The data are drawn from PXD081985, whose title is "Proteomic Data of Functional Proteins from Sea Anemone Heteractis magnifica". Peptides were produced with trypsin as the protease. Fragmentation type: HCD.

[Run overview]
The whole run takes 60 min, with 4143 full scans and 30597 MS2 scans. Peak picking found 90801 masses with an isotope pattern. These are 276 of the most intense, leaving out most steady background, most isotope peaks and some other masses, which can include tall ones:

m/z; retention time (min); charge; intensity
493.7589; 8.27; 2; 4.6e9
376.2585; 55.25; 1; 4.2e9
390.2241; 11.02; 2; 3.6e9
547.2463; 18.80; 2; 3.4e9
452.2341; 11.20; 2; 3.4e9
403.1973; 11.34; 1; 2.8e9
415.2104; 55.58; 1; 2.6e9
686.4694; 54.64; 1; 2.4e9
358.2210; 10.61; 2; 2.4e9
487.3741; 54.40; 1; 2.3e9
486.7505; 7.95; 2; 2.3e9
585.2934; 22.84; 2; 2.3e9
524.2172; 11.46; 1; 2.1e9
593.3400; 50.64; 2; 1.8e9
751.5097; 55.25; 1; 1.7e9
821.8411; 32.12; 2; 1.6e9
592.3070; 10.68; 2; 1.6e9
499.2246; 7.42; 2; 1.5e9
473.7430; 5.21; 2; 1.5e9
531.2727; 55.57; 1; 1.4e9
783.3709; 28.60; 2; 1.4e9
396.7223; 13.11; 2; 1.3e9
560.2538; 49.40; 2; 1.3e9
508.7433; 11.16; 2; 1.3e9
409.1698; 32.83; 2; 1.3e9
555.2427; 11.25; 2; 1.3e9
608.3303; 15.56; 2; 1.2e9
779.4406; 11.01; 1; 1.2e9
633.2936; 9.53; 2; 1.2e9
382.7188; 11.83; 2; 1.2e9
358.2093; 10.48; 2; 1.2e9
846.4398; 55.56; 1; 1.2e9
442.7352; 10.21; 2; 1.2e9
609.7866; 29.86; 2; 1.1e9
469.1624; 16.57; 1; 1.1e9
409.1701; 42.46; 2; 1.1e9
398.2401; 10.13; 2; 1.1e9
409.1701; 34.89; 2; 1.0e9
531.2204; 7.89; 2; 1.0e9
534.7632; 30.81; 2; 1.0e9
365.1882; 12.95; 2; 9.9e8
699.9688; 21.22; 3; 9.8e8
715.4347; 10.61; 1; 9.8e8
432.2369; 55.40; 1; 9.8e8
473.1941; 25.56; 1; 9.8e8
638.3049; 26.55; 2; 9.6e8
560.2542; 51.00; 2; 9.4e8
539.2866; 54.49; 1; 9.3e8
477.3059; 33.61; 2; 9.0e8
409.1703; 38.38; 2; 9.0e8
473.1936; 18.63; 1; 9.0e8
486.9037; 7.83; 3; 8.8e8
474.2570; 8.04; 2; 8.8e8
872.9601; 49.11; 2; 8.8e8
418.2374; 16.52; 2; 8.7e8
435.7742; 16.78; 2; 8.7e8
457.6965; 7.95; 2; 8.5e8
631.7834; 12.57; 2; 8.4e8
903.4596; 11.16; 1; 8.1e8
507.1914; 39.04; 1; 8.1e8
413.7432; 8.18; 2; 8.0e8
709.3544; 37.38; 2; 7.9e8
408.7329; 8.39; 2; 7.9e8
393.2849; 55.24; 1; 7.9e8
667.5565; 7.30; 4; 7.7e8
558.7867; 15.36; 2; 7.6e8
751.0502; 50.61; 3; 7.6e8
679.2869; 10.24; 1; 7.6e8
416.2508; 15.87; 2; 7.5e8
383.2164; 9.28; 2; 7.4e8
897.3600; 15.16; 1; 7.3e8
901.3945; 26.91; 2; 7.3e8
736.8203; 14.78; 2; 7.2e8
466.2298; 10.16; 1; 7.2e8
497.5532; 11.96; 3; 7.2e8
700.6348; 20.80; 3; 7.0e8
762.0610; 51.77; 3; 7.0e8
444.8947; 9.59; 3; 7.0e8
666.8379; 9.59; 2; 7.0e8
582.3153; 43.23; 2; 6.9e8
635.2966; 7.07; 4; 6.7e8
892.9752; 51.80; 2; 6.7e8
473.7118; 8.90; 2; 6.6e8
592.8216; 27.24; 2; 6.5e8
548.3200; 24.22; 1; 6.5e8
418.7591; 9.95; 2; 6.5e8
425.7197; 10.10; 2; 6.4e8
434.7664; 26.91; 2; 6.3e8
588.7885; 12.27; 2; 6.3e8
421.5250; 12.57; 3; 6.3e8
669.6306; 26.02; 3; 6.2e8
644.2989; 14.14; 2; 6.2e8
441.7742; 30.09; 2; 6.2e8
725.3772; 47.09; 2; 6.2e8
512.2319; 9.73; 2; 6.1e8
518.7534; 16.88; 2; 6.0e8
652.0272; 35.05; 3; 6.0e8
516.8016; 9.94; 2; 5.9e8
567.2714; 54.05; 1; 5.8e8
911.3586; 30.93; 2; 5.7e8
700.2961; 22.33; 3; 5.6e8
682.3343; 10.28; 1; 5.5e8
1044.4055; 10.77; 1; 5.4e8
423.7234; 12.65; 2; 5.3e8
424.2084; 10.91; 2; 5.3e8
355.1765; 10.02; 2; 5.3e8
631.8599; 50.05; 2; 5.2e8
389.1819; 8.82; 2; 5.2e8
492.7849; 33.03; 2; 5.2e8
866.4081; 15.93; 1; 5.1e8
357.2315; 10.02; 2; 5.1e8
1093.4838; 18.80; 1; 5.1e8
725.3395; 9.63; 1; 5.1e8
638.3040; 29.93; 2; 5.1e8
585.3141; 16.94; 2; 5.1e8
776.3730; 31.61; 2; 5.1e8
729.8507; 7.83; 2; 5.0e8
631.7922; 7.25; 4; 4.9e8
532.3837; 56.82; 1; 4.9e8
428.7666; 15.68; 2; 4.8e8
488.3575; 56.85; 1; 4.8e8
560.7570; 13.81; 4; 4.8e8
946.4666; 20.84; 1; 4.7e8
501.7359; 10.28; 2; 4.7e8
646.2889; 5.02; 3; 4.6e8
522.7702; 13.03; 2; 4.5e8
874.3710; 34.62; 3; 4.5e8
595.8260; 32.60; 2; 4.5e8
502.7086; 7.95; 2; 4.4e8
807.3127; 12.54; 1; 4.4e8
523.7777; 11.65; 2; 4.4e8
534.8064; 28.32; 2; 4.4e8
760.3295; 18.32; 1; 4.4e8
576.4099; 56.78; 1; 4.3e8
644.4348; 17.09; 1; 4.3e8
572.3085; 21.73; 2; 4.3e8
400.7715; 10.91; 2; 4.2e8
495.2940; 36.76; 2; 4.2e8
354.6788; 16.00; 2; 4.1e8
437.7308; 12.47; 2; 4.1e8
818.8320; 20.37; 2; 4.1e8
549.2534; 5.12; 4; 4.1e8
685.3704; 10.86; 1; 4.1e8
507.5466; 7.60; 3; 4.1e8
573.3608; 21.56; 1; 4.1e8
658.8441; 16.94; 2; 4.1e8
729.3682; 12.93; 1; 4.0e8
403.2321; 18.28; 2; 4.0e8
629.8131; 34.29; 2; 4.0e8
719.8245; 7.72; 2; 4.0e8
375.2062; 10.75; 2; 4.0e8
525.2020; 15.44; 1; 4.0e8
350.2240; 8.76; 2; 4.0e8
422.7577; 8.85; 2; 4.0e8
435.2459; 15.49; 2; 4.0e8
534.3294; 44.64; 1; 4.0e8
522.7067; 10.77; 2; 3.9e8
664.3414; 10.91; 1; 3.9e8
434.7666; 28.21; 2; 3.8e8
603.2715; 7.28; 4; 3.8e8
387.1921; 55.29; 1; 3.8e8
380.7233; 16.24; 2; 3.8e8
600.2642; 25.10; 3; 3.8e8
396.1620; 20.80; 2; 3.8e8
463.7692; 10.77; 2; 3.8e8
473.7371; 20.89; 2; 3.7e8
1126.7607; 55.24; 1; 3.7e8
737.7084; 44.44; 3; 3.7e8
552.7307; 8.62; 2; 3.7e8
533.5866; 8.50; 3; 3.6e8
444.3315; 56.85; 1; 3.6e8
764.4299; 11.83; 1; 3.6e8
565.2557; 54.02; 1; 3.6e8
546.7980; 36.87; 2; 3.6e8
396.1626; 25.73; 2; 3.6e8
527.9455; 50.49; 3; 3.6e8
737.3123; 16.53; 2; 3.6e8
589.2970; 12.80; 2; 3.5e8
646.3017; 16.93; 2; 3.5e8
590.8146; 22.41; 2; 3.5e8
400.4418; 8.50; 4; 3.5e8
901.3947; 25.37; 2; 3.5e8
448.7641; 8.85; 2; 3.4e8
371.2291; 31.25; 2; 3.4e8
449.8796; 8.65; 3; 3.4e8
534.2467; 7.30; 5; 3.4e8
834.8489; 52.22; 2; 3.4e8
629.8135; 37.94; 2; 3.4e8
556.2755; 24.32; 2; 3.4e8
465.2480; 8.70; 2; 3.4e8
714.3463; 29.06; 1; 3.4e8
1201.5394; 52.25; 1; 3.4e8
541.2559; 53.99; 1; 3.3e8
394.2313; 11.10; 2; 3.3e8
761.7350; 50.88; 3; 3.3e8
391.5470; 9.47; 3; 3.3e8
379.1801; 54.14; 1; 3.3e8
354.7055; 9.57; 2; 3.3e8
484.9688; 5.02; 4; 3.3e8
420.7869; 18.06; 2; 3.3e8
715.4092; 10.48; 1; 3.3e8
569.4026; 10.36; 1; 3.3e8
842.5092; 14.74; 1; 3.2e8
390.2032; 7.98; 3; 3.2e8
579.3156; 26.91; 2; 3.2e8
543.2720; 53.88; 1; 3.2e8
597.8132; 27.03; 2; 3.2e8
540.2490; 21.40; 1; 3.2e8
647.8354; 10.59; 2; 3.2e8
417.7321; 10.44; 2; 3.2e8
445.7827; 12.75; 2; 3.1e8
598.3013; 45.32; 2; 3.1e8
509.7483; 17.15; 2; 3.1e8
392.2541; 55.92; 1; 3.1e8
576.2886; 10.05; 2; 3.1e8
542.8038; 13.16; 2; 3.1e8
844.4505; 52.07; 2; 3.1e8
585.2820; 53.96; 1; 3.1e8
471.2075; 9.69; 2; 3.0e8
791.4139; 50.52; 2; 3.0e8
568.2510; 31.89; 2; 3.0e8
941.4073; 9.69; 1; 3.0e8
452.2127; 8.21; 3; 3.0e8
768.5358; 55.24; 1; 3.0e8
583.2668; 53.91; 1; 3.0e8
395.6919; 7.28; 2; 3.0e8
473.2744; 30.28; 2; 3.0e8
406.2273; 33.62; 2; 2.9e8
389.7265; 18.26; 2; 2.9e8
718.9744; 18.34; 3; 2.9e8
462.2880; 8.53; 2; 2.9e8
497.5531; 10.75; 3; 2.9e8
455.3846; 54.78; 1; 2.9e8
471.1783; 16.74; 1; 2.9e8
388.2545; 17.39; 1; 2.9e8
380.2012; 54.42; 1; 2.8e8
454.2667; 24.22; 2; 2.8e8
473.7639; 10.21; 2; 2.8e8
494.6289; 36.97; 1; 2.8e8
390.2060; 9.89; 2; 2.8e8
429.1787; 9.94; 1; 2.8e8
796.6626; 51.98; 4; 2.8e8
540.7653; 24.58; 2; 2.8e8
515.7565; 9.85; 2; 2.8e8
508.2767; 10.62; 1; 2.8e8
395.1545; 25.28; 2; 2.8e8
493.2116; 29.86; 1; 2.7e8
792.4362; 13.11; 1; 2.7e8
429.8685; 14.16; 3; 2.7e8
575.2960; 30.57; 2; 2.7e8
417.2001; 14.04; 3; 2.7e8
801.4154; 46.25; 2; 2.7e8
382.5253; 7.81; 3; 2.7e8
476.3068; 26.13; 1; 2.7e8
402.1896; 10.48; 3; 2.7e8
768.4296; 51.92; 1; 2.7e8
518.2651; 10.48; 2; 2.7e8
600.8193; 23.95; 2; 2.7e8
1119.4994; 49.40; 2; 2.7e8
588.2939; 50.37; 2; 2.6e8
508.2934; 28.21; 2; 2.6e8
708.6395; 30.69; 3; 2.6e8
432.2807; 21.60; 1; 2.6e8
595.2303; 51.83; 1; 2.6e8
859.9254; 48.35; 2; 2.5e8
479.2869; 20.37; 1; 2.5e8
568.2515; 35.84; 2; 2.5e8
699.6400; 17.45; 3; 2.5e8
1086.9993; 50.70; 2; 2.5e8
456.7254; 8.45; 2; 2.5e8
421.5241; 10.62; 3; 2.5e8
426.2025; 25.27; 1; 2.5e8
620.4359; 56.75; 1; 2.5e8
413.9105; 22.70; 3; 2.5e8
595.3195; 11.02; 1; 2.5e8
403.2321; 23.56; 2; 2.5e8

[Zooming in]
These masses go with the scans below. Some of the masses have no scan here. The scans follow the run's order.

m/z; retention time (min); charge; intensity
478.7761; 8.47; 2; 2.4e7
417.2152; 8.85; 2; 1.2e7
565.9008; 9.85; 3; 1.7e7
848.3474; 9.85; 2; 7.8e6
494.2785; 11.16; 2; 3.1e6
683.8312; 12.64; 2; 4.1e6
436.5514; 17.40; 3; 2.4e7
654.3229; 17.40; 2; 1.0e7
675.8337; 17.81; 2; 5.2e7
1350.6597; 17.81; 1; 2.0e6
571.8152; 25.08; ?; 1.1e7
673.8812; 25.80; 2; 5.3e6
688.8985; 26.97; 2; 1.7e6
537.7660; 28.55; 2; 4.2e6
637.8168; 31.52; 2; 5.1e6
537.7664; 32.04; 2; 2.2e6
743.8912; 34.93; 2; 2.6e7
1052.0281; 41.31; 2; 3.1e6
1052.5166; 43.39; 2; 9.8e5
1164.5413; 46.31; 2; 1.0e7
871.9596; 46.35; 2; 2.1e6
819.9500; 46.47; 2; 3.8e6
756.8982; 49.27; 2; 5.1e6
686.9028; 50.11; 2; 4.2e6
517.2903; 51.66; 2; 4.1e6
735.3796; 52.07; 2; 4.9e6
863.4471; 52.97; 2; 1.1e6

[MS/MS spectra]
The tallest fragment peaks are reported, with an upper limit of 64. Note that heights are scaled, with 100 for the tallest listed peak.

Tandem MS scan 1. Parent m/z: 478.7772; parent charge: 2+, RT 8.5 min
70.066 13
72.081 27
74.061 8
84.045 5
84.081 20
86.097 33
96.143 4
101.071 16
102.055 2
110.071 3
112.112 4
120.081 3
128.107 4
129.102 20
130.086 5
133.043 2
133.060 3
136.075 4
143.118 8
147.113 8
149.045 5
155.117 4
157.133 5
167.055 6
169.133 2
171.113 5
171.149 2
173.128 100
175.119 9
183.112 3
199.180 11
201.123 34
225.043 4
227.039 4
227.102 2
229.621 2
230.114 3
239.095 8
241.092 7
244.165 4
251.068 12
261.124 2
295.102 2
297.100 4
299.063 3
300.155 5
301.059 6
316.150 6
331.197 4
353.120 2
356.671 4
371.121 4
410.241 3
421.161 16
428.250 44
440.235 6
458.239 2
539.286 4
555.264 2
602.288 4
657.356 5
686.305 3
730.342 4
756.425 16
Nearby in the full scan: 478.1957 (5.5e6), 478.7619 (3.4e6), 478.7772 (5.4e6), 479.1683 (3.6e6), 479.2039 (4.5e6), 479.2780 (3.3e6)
Hits:
  TVVTQPPSK: 0.98
Ions assigned: 70.066 is imm. P, 72.081 is imm. V, 74.061 is a1, 84.045 is imm. Q-NH3, 84.081 is imm. K-NH3, 101.071 is imm. Q, 129.102 is y1-H2O, 130.086 is y1-NH3, 147.113 is y1, 173.128 is a2, 183.112 is b2-H2O, 201.123 is b2, 230.114 is int(TQ), 331.197 is y3, 410.241 is y4-H2O, 428.250 is y4, 539.286 is y5-NH3, 657.356 is y6, 756.425 is y7

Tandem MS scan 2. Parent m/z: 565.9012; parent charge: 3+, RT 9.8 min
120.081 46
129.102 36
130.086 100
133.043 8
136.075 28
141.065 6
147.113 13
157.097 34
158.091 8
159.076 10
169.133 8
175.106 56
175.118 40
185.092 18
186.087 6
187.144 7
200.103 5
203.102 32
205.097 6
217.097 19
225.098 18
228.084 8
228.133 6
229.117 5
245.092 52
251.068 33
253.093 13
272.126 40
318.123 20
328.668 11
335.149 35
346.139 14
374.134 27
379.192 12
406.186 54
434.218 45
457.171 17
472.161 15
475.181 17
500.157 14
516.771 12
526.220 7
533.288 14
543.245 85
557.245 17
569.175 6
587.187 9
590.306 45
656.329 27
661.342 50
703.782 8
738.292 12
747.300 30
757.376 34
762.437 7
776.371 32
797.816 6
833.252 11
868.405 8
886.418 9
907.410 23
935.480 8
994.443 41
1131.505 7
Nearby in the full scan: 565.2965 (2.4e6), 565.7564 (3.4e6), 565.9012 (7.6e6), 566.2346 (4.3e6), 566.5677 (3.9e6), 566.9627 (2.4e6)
Hits:
  TTSC(+57.02)N(+0.98)HSMDAGVVC(+57.02)R: 0.98
Ions assigned: 133.043 is imm. C(cam), 158.091 is y1-NH3, 175.106 is a2, 175.118 is y1, 185.092 is b2-H2O, 203.102 is b2, 228.133 is int(AGV), 272.126 is b3-H2O, 318.123 is y2-NH3, 335.149 is y2, 434.218 is y3, 500.157 is int(SC(+57.02)N(+0.98)H), 533.288 is y4, 557.245 is y10-H2O 2+, 590.306 is y5, 661.342 is y6, 703.782 is y12 2+, 738.292 is y13-H2O 2+, 747.300 is y13 2+, 776.371 is y7, 797.816 is y14 2+, 907.410 is y8, 994.443 is y9, 1131.505 is y10

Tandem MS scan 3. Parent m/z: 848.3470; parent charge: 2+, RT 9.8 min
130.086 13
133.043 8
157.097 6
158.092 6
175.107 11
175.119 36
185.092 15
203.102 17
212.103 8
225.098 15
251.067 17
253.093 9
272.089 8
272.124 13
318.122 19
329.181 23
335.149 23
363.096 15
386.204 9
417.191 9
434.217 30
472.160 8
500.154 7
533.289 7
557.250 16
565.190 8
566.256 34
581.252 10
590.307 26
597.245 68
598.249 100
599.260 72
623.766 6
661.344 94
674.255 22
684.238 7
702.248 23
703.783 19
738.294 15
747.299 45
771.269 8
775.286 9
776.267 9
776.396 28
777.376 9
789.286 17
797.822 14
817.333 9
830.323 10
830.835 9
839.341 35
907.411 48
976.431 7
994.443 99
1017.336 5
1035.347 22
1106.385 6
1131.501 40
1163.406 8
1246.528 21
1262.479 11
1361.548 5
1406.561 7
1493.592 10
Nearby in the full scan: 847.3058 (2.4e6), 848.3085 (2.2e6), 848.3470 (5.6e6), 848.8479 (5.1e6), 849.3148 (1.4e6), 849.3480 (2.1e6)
The same neutral mass as scan 2, at another charge and at about the same time. The peaks in common include that scan's y5, y6, y8, y9, y10, y12 2+, y13 2+ and y14 2+.
Hits:
  TTSC(+57.02)N(+0.98)HSMDAGVVC(+57.02)R: 0.99
Ions assigned: 133.043 is imm. C(cam), 157.097 is int(GV), 158.092 is y1-NH3, 175.107 is a2, 175.119 is y1, 185.092 is b2-H2O, 203.102 is b2, 225.098 is int(HS), 253.093 is int(N(+0.98)H), 272.124 is b3-H2O, 318.122 is y2-NH3, 335.149 is y2, 363.096 is int(SC(+57.02)N(+0.98)), 417.191 is y3-NH3, 434.217 is y3, 500.154 is int(SC(+57.02)N(+0.98)H), 533.289 is y4, 557.250 is y10-H2O 2+, 565.190 is b5, 566.256 is y10 2+, 590.307 is y5, 623.766 is y11 2+, 661.344 is y6, 674.255 is a6, 684.238 is b6-H2O, 702.248 is b6, 703.783 is y12 2+, 738.294 is y13-H2O 2+, 747.299 is y13 2+, 771.269 is b7-H2O, 789.286 is b7, 797.822 is y14 2+, 839.341 is parent-H2O 2+, 907.411 is y8, 976.431 is y9-H2O, 994.443 is y9, 1017.336 is b9-H2O, 1035.347 is b9, 1106.385 is b10, 1131.501 is y10, 1163.406 is b11, 1246.528 is y11, 1262.479 is b12, 1361.548 is b13, 1406.561 is y12, 1493.592 is y13

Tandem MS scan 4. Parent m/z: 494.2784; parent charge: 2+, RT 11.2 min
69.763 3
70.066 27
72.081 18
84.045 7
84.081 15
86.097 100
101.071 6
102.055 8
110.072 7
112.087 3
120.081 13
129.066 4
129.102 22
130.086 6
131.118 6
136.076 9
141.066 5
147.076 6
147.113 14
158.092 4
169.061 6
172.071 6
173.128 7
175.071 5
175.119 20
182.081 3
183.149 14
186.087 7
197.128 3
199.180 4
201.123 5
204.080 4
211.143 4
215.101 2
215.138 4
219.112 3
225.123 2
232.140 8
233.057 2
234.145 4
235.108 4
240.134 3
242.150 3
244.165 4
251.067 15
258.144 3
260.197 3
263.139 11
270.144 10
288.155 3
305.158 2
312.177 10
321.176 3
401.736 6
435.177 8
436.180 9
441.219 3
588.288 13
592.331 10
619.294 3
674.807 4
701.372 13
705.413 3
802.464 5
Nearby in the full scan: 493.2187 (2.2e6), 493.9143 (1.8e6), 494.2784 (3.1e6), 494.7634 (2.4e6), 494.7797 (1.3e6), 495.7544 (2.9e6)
Hits:
  ANPITGISSK: 0.99
Ions assigned: 70.066 is imm. P, 84.081 is imm. K-NH3, 86.097 is imm. L/I, 129.102 is y1-H2O, 130.086 is y1-NH3, 147.113 is y1, 158.092 is a2, 169.061 is b2-NH3, 186.087 is b2, 234.145 is y2, 240.134 is int(GIS-H2O), 258.144 is int(GIS), 288.155 is y6-NH3 2+, 321.176 is y3, 401.736 is y8 2+, 592.331 is y6, 705.413 is y7, 802.464 is y8

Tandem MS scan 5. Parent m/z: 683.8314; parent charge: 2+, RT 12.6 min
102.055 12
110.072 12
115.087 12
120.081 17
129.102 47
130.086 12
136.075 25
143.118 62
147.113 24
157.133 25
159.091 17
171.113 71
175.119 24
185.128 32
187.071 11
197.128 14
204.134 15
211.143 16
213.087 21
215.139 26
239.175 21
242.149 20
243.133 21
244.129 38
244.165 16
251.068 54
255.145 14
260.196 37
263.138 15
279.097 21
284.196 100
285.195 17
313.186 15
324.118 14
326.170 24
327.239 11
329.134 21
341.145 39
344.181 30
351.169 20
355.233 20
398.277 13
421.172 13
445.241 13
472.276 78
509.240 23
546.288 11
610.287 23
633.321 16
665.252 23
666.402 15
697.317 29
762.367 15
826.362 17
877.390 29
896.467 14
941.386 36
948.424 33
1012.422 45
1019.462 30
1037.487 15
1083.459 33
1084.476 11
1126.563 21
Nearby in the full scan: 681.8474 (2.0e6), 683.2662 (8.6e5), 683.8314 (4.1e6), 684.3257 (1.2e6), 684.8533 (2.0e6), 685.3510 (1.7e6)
Hits:
  GLLAADESTGTM(+15.99)GK: 0.99
Ions assigned: 102.055 is imm. E, 129.102 is y1-H2O, 130.086 is y1-NH3, 143.118 is a2, 147.113 is y1, 171.113 is b2, 204.134 is y2, 284.196 is b3, 327.239 is a4, 351.169 is y3, 355.233 is b4, 445.241 is y5-CH4SO, 509.240 is y5, 546.288 is y6-CH4SO, 610.287 is y6, 633.321 is y7-CH4SO, 697.317 is y7, 762.367 is y8-CH4SO, 826.362 is y8, 877.390 is y9-CH4SO, 941.386 is y9, 948.424 is y10-CH4SO, 1012.422 is y10, 1019.462 is y11-CH4SO, 1083.459 is y11

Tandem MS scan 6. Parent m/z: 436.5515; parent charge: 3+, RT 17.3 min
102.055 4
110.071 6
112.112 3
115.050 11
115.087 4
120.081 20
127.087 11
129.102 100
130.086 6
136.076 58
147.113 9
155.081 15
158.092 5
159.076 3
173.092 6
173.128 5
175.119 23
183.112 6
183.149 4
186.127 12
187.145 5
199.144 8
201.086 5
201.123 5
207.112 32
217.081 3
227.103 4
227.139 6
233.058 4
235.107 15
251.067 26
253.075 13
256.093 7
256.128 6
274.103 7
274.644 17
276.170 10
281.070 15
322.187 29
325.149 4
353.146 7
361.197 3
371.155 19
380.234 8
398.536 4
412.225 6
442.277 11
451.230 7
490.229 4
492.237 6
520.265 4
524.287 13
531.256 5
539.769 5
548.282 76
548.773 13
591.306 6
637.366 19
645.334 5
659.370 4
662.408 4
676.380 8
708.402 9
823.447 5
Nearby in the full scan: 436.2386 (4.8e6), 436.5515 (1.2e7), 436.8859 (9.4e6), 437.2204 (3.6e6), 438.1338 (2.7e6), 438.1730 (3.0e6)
Hits:
  GGPGTDFKPEFR: 0.99
Ions assigned: 102.055 is imm. E, 115.050 is b2, 120.081 is imm. F, 158.092 is y1-NH3, 175.119 is y1, 256.093 is int(GTD-H2O), 256.128 is int(PGT), 274.103 is int(GTD), 274.644 is y4 2+, 322.187 is y2, 371.155 is int(PGTD), 398.536 is y10 3+, 412.225 is y6 2+, 451.230 is y3, 520.265 is y8 2+, 531.256 is y4-NH3, 539.769 is y9-H2O 2+, 548.282 is y4, 548.773 is y9 2+, 676.380 is y5, 823.447 is y6

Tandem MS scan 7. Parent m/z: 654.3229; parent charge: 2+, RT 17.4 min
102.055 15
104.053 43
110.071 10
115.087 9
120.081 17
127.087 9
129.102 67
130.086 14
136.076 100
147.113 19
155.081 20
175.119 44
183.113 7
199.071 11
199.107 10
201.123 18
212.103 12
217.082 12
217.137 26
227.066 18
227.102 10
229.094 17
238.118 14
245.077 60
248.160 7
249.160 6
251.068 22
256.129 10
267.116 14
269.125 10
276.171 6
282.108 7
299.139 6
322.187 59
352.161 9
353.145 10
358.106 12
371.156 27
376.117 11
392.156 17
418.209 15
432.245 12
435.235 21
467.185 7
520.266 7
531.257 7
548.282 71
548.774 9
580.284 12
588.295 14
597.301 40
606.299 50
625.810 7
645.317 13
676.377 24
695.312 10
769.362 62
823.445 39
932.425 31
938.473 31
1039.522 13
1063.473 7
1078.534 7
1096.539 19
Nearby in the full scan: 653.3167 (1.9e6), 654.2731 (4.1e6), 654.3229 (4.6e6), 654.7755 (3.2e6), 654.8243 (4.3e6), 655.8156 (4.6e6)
Same neutral mass as scan 6, in a different charge state and at about the same time. Recurring here: that scan's y1, y2, y4, y5, y6, y8 2+ and y9 2+.
Hits:
  GGPGTDFKPEFR: 0.99
Ions assigned: 102.055 is imm. E, 120.081 is imm. F, 175.119 is y1, 212.103 is b3, 238.118 is int(PGT-H2O), 256.129 is int(PGT), 269.125 is b4, 322.187 is y2, 352.161 is b5-H2O, 371.156 is int(PGTD), 467.185 is b6-H2O, 520.266 is y8 2+, 531.257 is y4-NH3, 548.282 is y4, 548.774 is y9 2+, 588.295 is y10-H2O 2+, 597.301 is y10 2+, 625.810 is y11 2+, 645.317 is parent-H2O 2+, 676.377 is y5, 823.445 is y6, 938.473 is y7, 1039.522 is y8, 1078.534 is y9-H2O, 1096.539 is y9

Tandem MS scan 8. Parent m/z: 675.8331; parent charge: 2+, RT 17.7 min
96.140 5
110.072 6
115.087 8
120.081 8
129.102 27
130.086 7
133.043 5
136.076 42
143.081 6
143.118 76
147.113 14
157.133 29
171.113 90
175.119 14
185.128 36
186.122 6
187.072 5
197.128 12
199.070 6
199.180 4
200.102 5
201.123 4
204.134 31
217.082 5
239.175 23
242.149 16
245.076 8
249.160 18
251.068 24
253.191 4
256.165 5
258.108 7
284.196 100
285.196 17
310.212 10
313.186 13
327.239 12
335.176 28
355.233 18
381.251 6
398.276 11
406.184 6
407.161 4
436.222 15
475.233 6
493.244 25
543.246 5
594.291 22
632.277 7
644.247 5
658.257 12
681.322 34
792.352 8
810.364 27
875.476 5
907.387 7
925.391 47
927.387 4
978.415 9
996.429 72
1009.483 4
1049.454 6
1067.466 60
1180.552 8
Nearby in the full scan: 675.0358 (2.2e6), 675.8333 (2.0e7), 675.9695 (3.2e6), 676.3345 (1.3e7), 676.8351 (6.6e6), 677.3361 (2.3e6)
Compared with scan 5, the neutral mass is about 16.00 Da lighter. Recurring here: that scan's b2, b3, b4, y1 and y2. Moved by the same mass: that scan's y3 to 335.176, y5 to 493.244, y6 to 594.291, y7 to 681.322, y8 to 810.364.
Hits:
  GLLAADESTGTMGK: 0.99
Ions assigned: 115.087 is int(AA-CO), 129.102 is y1-H2O, 130.086 is y1-NH3, 143.081 is int(AA), 143.118 is a2, 147.113 is y1, 157.133 is int(LA-CO), 171.113 is b2, 185.128 is int(LA), 186.122 is y2-H2O, 187.072 is int(AD), 199.070 is int(ES-H2O), 204.134 is y2, 217.082 is int(ES), 245.076 is int(DE), 256.165 is int(LAA), 258.108 is int(AAD), 284.196 is b3, 327.239 is a4, 335.176 is y3, 355.233 is b4, 436.222 is y4, 475.233 is y5-H2O, 493.244 is y5, 594.291 is y6, 681.322 is y7, 792.352 is y8-H2O, 810.364 is y8, 907.387 is y9-H2O, 925.391 is y9, 978.415 is y10-H2O, 996.429 is y10, 1049.454 is y11-H2O, 1067.466 is y11, 1180.552 is y12

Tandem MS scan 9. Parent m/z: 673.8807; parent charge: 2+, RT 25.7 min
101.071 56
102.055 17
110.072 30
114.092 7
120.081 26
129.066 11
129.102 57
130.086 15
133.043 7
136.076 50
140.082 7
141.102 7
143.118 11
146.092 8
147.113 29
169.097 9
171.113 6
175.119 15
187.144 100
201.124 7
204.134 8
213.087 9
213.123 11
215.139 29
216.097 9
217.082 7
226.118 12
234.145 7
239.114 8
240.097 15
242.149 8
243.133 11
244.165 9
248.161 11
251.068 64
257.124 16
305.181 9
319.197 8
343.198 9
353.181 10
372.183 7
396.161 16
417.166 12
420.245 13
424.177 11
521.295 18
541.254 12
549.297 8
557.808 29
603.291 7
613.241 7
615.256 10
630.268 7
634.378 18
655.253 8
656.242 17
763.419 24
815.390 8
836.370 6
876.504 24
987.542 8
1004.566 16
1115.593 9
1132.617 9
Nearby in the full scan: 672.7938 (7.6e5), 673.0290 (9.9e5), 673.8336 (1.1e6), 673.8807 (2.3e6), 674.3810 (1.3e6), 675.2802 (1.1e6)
Hits:
  TLQQLELTTATK: 0.99
Ions assigned: 101.071 is imm. Q, 102.055 is imm. E, 129.102 is y1-H2O, 130.086 is y1-NH3, 147.113 is y1, 187.144 is a2, 215.139 is b2, 248.161 is y2, 319.197 is y3, 343.198 is b3, 420.245 is y4, 521.295 is y5, 557.808 is y10-H2O 2+, 634.378 is y6, 763.419 is y7, 876.504 is y8, 987.542 is y9-NH3, 1004.566 is y9, 1115.593 is y10-NH3, 1132.617 is y10

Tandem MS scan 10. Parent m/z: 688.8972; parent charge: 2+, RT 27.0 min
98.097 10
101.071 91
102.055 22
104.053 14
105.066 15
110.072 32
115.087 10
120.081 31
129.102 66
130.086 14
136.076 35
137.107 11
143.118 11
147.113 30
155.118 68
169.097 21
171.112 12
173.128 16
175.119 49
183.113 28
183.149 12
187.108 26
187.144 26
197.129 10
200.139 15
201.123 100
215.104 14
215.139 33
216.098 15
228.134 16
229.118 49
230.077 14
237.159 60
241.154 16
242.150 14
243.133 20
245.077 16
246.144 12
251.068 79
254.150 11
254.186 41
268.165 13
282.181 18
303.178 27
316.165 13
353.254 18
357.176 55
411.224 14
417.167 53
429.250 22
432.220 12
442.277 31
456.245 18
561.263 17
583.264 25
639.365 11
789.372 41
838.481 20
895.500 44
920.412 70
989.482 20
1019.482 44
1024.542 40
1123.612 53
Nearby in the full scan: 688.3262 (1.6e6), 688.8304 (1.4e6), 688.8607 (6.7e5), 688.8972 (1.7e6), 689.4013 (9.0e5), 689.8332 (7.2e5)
Hits:
  (+26.02)-VKVEGPGIEPGIR: 0.50
Ions assigned: 98.097 is a1, 102.055 is imm. E, 175.119 is y1, 237.159 is b2-NH3, 254.186 is b2, 268.165 is int(PGI), 353.254 is b3, 442.277 is y4, 838.481 is y8, 895.500 is y9, 1024.542 is y10, 1123.612 is y11

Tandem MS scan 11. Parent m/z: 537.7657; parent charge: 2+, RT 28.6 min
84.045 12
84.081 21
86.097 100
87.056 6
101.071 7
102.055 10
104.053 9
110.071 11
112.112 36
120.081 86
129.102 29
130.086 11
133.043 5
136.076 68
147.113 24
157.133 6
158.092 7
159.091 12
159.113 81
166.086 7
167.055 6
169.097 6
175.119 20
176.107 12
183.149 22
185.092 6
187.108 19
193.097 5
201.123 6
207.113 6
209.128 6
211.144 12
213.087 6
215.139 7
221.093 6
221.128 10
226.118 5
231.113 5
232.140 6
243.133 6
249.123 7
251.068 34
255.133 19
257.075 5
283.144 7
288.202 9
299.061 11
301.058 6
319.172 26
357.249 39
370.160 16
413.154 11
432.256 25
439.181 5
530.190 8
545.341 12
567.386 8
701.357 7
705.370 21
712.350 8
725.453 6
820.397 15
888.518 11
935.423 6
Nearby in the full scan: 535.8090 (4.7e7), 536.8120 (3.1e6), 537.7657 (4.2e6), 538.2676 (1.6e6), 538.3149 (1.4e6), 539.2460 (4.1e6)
Hits:
  (+26.02)-VEDC(+57.02)LREK: 0.85
Ions assigned: 84.045 is imm. E-H2O, 84.081 is imm. K-NH3, 86.097 is imm. L/I, 102.055 is imm. E, 129.102 is y1-H2O, 130.086 is y1-NH3, 133.043 is imm. C(cam), 147.113 is y1, 255.133 is b2, 370.160 is b3, 432.256 is y3, 530.190 is b4, 545.341 is y4, 705.370 is y5, 820.397 is y6

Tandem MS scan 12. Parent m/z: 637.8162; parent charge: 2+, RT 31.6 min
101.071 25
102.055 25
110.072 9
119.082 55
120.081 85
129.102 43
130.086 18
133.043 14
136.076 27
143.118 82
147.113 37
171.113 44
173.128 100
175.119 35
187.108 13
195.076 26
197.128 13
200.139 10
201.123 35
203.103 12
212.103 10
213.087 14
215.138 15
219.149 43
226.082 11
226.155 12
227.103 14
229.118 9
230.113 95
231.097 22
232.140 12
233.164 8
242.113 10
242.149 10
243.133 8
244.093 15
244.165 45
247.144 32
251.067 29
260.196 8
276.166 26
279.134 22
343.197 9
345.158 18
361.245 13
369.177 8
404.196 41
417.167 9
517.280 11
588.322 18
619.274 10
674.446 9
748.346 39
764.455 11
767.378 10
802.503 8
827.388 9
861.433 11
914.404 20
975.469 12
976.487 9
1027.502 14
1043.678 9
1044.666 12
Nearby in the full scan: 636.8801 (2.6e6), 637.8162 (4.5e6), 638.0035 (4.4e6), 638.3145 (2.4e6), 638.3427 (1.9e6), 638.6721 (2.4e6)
Hits:
  GLENLC(+57.02)ALC(+57.02)PK: 0.99
Ions assigned: 102.055 is imm. E, 129.102 is y1-H2O, 130.086 is y1-NH3, 133.043 is imm. C(cam), 143.118 is a2, 147.113 is y1, 171.113 is b2, 226.155 is y2-H2O, 244.165 is y2, 345.158 is int(LC(+57.02)A), 404.196 is y3, 517.280 is y4, 588.322 is y5, 748.346 is y6, 861.433 is y7, 975.469 is y8

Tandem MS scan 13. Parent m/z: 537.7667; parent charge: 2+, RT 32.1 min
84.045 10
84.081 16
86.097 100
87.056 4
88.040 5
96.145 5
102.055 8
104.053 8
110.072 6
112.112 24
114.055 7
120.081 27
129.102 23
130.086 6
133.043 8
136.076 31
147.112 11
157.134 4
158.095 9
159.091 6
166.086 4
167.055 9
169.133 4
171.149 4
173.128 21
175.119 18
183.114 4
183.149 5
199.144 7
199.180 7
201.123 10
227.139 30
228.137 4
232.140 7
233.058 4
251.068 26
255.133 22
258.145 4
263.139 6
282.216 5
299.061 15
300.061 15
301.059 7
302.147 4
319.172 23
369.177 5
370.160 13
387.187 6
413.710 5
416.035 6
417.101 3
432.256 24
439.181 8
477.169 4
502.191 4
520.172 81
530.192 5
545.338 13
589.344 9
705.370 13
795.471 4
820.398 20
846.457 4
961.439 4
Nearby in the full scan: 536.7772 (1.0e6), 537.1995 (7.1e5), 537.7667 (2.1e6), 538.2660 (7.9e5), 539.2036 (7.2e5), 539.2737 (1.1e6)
Same precursor as scan 11, but 4 min later. The peaks in common include that scan's b2, b3, b4, y1, y3, y4, y5 and y6.
Hits:
  (+26.02)-VEDC(+57.02)LREK: 0.90
Ions assigned: 84.045 is imm. E-H2O, 84.081 is imm. K-NH3, 86.097 is imm. L/I, 88.040 is imm. D, 102.055 is imm. E, 129.102 is y1-H2O, 130.086 is y1-NH3, 133.043 is imm. C(cam), 147.112 is y1, 227.139 is a2, 255.133 is b2, 258.145 is y2-H2O, 370.160 is b3, 432.256 is y3, 530.192 is b4, 545.338 is y4, 705.370 is y5, 820.398 is y6

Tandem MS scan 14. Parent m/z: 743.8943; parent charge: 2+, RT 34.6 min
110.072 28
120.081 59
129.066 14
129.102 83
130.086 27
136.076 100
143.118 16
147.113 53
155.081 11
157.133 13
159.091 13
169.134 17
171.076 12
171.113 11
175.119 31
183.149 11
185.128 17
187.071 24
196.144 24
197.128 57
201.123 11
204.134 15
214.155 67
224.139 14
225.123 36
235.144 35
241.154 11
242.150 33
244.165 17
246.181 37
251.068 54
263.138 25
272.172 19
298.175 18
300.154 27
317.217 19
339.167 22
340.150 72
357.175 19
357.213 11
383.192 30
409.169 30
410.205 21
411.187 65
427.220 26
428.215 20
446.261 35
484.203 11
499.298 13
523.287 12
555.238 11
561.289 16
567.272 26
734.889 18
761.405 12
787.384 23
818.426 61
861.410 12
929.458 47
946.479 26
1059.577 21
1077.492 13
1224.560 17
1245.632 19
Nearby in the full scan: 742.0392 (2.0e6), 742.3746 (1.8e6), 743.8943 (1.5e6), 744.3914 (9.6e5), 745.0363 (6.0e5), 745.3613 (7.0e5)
Hits:
  QLDALQGSLDAEVK: 0.99
Ions assigned: 129.102 is y1-H2O, 130.086 is y1-NH3, 147.113 is y1, 157.133 is int(AL-CO), 185.128 is int(AL), 187.071 is int(DA), 201.123 is int(SL), 214.155 is a2, 224.139 is b2-H2O, 225.123 is b2-NH3, 242.150 is b2, 246.181 is y2, 300.154 is int(LDA), 339.167 is b3-H2O, 340.150 is b3-NH3, 357.175 is b3, 357.213 is y3-H2O, 410.205 is b4-H2O, 411.187 is b4-NH3, 428.215 is b4, 446.261 is y4, 523.287 is b5-H2O, 561.289 is y5, 734.889 is parent-H2O 2+, 761.405 is y7, 818.426 is y8, 929.458 is y9-NH3, 946.479 is y9, 1059.577 is y10, 1245.632 is y12

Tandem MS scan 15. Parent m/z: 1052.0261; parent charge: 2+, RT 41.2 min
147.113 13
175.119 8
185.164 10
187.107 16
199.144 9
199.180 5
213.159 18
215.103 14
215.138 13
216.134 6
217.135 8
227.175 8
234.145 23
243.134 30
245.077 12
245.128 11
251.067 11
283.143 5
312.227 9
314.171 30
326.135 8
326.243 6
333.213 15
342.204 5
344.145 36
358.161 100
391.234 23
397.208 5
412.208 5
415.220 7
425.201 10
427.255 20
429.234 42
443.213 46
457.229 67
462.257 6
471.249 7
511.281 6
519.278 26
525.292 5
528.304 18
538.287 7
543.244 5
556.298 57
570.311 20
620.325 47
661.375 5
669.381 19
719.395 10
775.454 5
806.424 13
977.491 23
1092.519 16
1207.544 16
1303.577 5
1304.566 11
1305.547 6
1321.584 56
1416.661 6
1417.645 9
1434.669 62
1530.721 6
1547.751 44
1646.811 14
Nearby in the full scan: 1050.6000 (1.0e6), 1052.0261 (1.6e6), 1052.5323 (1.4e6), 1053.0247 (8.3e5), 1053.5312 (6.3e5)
Hits:
  IEDVVIINDDGNSVTGEVSK: 0.99
Ions assigned: 147.113 is y1, 185.164 is int(VI-CO), 187.107 is int(SV), 199.144 is int(VV), 199.180 is int(II-CO), 213.159 is int(VI), 215.103 is int(DV), 215.138 is a2, 216.134 is y2-H2O, 227.175 is int(II), 234.145 is y2, 243.134 is b2, 245.077 is int(ED), 312.227 is int(VVI), 314.171 is int(DVV), 326.135 is int(EDV-H2O), 326.243 is int(VII), 333.213 is y3, 344.145 is int(EDV), 358.161 is b3, 427.255 is int(DVVI), 429.234 is a4, 443.213 is int(EDVV), 457.229 is b4, 462.257 is y4, 519.278 is y5, 528.304 is a5, 538.287 is b5-H2O, 556.298 is b5, 620.325 is y6, 669.381 is b6, 719.395 is y7, 806.424 is y8, 977.491 is y10, 1092.519 is y11, 1207.544 is y12, 1303.577 is y13-H2O, 1304.566 is y13-NH3, 1321.584 is y13, 1416.661 is y14-H2O, 1417.645 is y14-NH3, 1434.669 is y14, 1530.721 is y15-NH3, 1547.751 is y15, 1646.811 is y16

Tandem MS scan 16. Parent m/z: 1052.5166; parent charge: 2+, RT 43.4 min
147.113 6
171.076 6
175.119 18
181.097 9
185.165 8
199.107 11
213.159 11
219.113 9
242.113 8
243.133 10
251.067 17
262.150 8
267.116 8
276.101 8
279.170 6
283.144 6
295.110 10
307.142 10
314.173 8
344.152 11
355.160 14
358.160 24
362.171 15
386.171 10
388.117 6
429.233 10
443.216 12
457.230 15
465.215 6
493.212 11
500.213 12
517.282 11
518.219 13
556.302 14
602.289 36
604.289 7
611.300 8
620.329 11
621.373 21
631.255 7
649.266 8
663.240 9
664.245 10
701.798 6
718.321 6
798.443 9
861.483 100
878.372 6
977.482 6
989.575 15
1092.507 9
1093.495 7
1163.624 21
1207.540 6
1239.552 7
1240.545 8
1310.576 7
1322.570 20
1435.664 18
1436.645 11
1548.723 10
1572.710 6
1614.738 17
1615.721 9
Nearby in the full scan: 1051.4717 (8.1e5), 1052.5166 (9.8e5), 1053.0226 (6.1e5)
Against scan 15, this peptide measures about 0.98 Da heavier. Shared peaks include scan 15's b3, b4, b5, y1, y6, y10, y11 and y12. Shifted by that mass: that scan's y13 to 1322.570, y14 to 1435.664, y15 to 1548.723.
Hits:
  IEDVVIIN(+0.98)DDGNSVTGEVSK: 0.98
Ions assigned: 147.113 is y1, 243.133 is b2, 358.160 is b3, 429.233 is a4, 457.230 is b4, 556.302 is b5, 620.329 is y6, 718.321 is y14 2+, 977.482 is y10, 1092.507 is y11, 1207.540 is y12, 1322.570 is y13, 1435.664 is y14, 1548.723 is y15

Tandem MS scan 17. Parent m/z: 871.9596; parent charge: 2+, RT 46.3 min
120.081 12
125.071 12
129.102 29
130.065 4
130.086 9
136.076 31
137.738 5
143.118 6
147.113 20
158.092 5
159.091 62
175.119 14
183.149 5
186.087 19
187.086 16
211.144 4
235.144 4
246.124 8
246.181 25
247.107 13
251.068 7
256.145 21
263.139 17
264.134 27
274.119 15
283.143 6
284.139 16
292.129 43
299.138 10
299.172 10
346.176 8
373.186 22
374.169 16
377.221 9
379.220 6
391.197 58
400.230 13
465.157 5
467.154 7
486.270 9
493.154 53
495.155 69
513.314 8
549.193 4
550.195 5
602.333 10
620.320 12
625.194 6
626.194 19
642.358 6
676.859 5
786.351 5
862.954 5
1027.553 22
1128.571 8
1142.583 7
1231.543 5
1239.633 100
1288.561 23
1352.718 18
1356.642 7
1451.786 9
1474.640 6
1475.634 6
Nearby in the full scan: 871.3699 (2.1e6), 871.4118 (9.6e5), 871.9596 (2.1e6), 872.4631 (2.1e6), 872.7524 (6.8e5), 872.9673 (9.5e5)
Hits:
  QYVLPDGSQIEIGPAR: 0.99
Ions assigned: 136.076 is imm. Y, 158.092 is y1-NH3, 175.119 is y1, 183.149 is int(LP-CO), 211.144 is int(LP), 235.144 is int(YV-CO), 263.139 is int(YV), 264.134 is a2, 274.119 is b2-H2O, 292.129 is b2, 373.186 is b3-H2O, 374.169 is b3-NH3, 391.197 is b3, 400.230 is y4, 486.270 is b4-H2O, 513.314 is y5, 620.320 is y12 2+, 642.358 is y6, 676.859 is y13 2+, 862.954 is parent-H2O 2+, 1027.553 is y10, 1142.583 is y11, 1239.633 is y12, 1352.718 is y13, 1451.786 is y14

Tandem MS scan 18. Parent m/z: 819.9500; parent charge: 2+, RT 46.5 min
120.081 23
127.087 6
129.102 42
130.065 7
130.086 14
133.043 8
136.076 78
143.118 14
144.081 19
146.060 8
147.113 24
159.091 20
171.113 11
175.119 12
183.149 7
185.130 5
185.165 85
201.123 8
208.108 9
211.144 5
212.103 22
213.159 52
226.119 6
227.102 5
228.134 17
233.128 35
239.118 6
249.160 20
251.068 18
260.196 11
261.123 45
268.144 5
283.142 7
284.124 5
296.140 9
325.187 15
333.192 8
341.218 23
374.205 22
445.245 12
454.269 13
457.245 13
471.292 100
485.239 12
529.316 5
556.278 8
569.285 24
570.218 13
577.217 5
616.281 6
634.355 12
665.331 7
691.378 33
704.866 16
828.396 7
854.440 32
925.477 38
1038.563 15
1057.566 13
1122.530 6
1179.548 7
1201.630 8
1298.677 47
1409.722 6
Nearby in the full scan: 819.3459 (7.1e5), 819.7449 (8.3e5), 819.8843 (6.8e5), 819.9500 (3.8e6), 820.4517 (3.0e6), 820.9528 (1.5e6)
Hits:
  IVQPYIAYGYPNLK: 0.99
Ions assigned: 129.102 is y1-H2O, 130.086 is y1-NH3, 136.076 is imm. Y, 147.113 is y1, 185.130 is int(IA), 185.165 is a2, 212.103 is int(PN), 213.159 is b2, 226.119 is int(QP), 228.134 is int(VQ), 233.128 is int(PY-CO), 260.196 is y2, 261.123 is int(PY), 325.187 is int(VQP), 341.218 is b3, 374.205 is int(PYI), 445.245 is int(PYIA), 454.269 is y4-NH3, 471.292 is y4, 634.355 is y5, 665.331 is int(PYIAYG), 691.378 is y6, 854.440 is y7, 925.477 is y8, 1038.563 is y9, 1201.630 is y10, 1298.677 is y11

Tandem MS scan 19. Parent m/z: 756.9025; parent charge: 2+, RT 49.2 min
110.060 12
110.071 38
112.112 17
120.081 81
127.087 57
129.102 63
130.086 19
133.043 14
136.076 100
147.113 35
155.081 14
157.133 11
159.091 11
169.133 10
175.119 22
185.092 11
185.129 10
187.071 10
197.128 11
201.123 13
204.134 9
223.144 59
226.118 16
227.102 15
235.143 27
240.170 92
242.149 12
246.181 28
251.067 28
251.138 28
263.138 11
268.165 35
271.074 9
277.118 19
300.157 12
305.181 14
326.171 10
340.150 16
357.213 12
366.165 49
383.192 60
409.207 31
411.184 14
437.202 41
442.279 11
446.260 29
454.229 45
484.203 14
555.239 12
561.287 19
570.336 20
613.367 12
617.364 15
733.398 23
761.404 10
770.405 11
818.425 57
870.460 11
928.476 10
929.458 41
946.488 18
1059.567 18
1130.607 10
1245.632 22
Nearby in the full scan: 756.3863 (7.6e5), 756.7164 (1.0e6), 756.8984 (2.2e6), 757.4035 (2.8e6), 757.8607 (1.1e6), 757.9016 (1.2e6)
Relative to scan 14, this peptide measures about 26.02 Da heavier. Recurring here: scan 14's y2, y4, y5, y7, y8, y9, y10 and y12. Shifted by that mass: that scan's b2 to 268.165, b3 to 383.192, b4 to 454.229.
Hits:
  (+26.02)-QLDALQGSLDAEVK: 0.90
Ions assigned: 127.087 is a1, 129.102 is y1-H2O, 130.086 is y1-NH3, 147.113 is y1, 155.081 is b1, 157.133 is int(AL-CO), 185.129 is int(AL), 187.071 is int(DA), 201.123 is int(SL), 240.170 is a2, 242.149 is int(LQ), 246.181 is y2, 251.138 is b2-NH3, 268.165 is b2, 300.157 is int(LDA), 357.213 is y3-H2O, 366.165 is b3-NH3, 383.192 is b3, 437.202 is b4-NH3, 446.260 is y4, 454.229 is b4, 561.287 is y5, 761.404 is y7, 818.425 is y8, 928.476 is y9-H2O, 929.458 is y9-NH3, 946.488 is y9, 1059.567 is y10, 1130.607 is y11, 1245.632 is y12

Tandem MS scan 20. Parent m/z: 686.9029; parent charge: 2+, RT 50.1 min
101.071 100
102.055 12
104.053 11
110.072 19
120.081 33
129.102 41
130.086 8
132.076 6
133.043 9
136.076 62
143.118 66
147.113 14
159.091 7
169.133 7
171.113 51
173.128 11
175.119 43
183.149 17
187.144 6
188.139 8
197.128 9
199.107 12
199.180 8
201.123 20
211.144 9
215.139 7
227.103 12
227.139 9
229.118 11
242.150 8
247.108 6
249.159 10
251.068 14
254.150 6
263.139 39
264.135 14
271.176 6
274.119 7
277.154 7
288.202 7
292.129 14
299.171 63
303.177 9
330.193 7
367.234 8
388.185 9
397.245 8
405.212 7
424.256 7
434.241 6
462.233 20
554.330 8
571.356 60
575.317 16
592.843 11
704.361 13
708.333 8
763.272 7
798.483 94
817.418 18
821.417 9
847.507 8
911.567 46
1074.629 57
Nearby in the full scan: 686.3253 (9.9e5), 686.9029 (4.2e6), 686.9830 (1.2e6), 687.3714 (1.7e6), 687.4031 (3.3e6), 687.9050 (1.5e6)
Hits:
  GLQYILNPSLVR: 0.98
Ions assigned: 101.071 is imm. Q, 136.076 is imm. Y, 143.118 is a2, 171.113 is b2, 173.128 is int(SL-CO), 175.119 is y1, 201.123 is int(SL), 242.150 is int(LQ), 249.159 is int(YI-CO), 264.135 is int(QY-CO), 271.176 is a3, 277.154 is int(YI), 292.129 is int(QY), 299.171 is b3, 397.245 is int(PSLV), 405.212 is int(LQY), 434.241 is a4, 462.233 is b4, 554.330 is y5-NH3, 571.356 is y5, 575.317 is b5, 592.843 is y10-H2O 2+, 798.483 is y7, 911.567 is y8, 1074.629 is y9

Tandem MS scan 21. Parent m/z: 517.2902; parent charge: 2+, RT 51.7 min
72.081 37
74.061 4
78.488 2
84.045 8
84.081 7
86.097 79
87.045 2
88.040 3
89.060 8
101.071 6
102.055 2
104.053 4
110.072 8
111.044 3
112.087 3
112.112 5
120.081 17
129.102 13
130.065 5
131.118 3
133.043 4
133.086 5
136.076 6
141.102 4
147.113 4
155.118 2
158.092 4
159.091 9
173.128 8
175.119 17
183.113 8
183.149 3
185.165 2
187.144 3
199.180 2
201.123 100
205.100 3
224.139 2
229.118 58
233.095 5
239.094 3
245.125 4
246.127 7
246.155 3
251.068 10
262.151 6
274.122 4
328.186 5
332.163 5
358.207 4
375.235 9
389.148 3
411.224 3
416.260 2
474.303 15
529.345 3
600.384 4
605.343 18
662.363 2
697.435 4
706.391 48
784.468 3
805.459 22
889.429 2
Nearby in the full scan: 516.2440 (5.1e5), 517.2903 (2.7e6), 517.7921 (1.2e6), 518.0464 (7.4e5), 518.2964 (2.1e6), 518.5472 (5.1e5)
Hits:
  DLVTMVLSR: 0.99
Ions assigned: 72.081 is imm. V, 74.061 is imm. T, 86.097 is imm. L/I, 88.040 is a1, 104.053 is imm. M, 112.087 is imm. R-NH3, 158.092 is y1-NH3, 175.119 is y1, 201.123 is a2, 205.100 is int(TM-CO), 229.118 is b2, 233.095 is int(TM), 245.125 is y2-NH3, 262.151 is y2, 328.186 is b3, 332.163 is int(VTM), 358.207 is y3-NH3, 375.235 is y3, 411.224 is b4-H2O, 474.303 is y4, 605.343 is y5, 706.391 is y6, 805.459 is y7

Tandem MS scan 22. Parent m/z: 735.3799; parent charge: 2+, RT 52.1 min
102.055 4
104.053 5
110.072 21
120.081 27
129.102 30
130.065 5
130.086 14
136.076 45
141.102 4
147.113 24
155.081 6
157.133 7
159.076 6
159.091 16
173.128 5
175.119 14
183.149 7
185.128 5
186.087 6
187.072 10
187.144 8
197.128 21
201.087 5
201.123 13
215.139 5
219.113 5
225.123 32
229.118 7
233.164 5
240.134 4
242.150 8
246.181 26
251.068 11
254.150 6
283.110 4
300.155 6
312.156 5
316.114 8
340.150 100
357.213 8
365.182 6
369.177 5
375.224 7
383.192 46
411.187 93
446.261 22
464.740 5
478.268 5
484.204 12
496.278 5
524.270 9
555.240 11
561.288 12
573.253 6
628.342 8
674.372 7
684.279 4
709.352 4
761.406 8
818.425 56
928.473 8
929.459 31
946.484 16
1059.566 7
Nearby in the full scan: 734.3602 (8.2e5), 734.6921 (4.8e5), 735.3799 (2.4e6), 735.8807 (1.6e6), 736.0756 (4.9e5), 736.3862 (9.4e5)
Against scan 14, this peptide measures about 17.03 Da lighter. Shared peaks include that scan's y1, y2, y4, y5, y7, y8, y9 and y10. Shifted by that mass: that scan's b2 to 225.123, b3 to 340.150, b4 to 411.187.
Hits:
  (-17.03)-QLDALQGSLDAEVK: 0.99
Ions assigned: 102.055 is imm. E, 129.102 is y1-H2O, 130.086 is y1-NH3, 147.113 is y1, 157.133 is int(AL-CO), 159.076 is int(DA-CO), 173.128 is int(SL-CO), 185.128 is int(AL), 186.087 is int(QG), 187.072 is int(DA), 197.128 is a2, 201.087 is int(AE), 201.123 is int(SL), 225.123 is b2, 229.118 is int(LD), 242.150 is int(LQ), 246.181 is y2, 300.155 is int(LDA), 312.156 is a3, 316.114 is int(DAE), 340.150 is b3, 357.213 is y3-H2O, 375.224 is y3, 383.192 is a4, 411.187 is b4, 446.261 is y4, 464.740 is y9-H2O 2+, 496.278 is a5, 524.270 is b5, 561.288 is y5, 674.372 is y6, 709.352 is b7, 761.406 is y7, 818.425 is y8, 928.473 is y9-H2O, 929.459 is y9-NH3, 946.484 is y9, 1059.566 is y10

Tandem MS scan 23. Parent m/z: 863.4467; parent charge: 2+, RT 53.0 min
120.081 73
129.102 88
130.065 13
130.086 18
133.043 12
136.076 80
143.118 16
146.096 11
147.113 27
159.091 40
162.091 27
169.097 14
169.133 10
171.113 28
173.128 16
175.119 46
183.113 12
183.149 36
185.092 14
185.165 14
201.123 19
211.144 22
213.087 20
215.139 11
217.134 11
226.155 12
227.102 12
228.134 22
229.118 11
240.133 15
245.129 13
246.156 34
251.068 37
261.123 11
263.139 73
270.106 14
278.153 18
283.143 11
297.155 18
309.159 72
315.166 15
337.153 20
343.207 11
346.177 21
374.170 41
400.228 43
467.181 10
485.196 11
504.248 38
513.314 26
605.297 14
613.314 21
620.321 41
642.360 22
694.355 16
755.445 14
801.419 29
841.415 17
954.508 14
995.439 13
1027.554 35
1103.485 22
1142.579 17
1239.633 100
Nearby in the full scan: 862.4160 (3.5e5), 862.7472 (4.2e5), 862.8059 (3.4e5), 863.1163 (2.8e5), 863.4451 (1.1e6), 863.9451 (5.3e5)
Against scan 17, the neutral mass is about 17.03 Da lighter. The peaks in common include scan 17's y1, y4, y5, y6, y10, y11, y12 and y12 2+. Moved by the same mass: that scan's b3 to 374.170.
Hits:
  (-17.03)-QYVLPDGSQIEIGPAR: 0.99
Ions assigned: 136.076 is imm. Y, 175.119 is y1, 246.156 is y2, 270.106 is int(PDG), 343.207 is y3, 346.177 is a3, 374.170 is b3, 400.228 is y4, 485.196 is int(PDGSQ), 513.314 is y5, 620.321 is y12 2+, 642.360 is y6, 755.445 is y7, 1027.554 is y10, 1142.579 is y11, 1239.633 is y12

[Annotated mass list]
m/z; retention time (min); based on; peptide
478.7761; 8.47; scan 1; TVVTQPPSK
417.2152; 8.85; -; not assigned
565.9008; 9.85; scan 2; TTSC(+57.02)N(+0.98)HSMDAGVVC(+57.02)R
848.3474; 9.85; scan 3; TTSC(+57.02)N(+0.98)HSMDAGVVC(+57.02)R
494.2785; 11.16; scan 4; ANPITGISSK
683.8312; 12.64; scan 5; GLLAADESTGTM(+15.99)GK
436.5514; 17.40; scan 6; GGPGTDFKPEFR
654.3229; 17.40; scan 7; GGPGTDFKPEFR
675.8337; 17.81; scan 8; GLLAADESTGTMGK
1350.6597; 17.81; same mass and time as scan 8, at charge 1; GLLAADESTGTMGK
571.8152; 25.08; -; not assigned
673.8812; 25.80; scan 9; TLQQLELTTATK
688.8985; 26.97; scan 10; (+26.02)-VKVEGPGIEPGIR (uncertain)
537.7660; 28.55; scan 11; (+26.02)-VEDC(+57.02)LREK
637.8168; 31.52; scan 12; GLENLC(+57.02)ALC(+57.02)PK
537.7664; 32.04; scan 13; (+26.02)-VEDC(+57.02)LREK
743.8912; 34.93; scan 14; QLDALQGSLDAEVK
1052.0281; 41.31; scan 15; IEDVVIINDDGNSVTGEVSK
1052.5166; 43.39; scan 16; IEDVVIIN(+0.98)DDGNSVTGEVSK
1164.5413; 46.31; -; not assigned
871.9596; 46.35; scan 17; QYVLPDGSQIEIGPAR
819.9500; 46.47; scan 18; IVQPYIAYGYPNLK
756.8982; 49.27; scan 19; (+26.02)-QLDALQGSLDAEVK
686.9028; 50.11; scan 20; GLQYILNPSLVR
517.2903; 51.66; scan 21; DLVTMVLSR
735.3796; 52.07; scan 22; (-17.03)-QLDALQGSLDAEVK
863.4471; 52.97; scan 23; (-17.03)-QYVLPDGSQIEIGPAR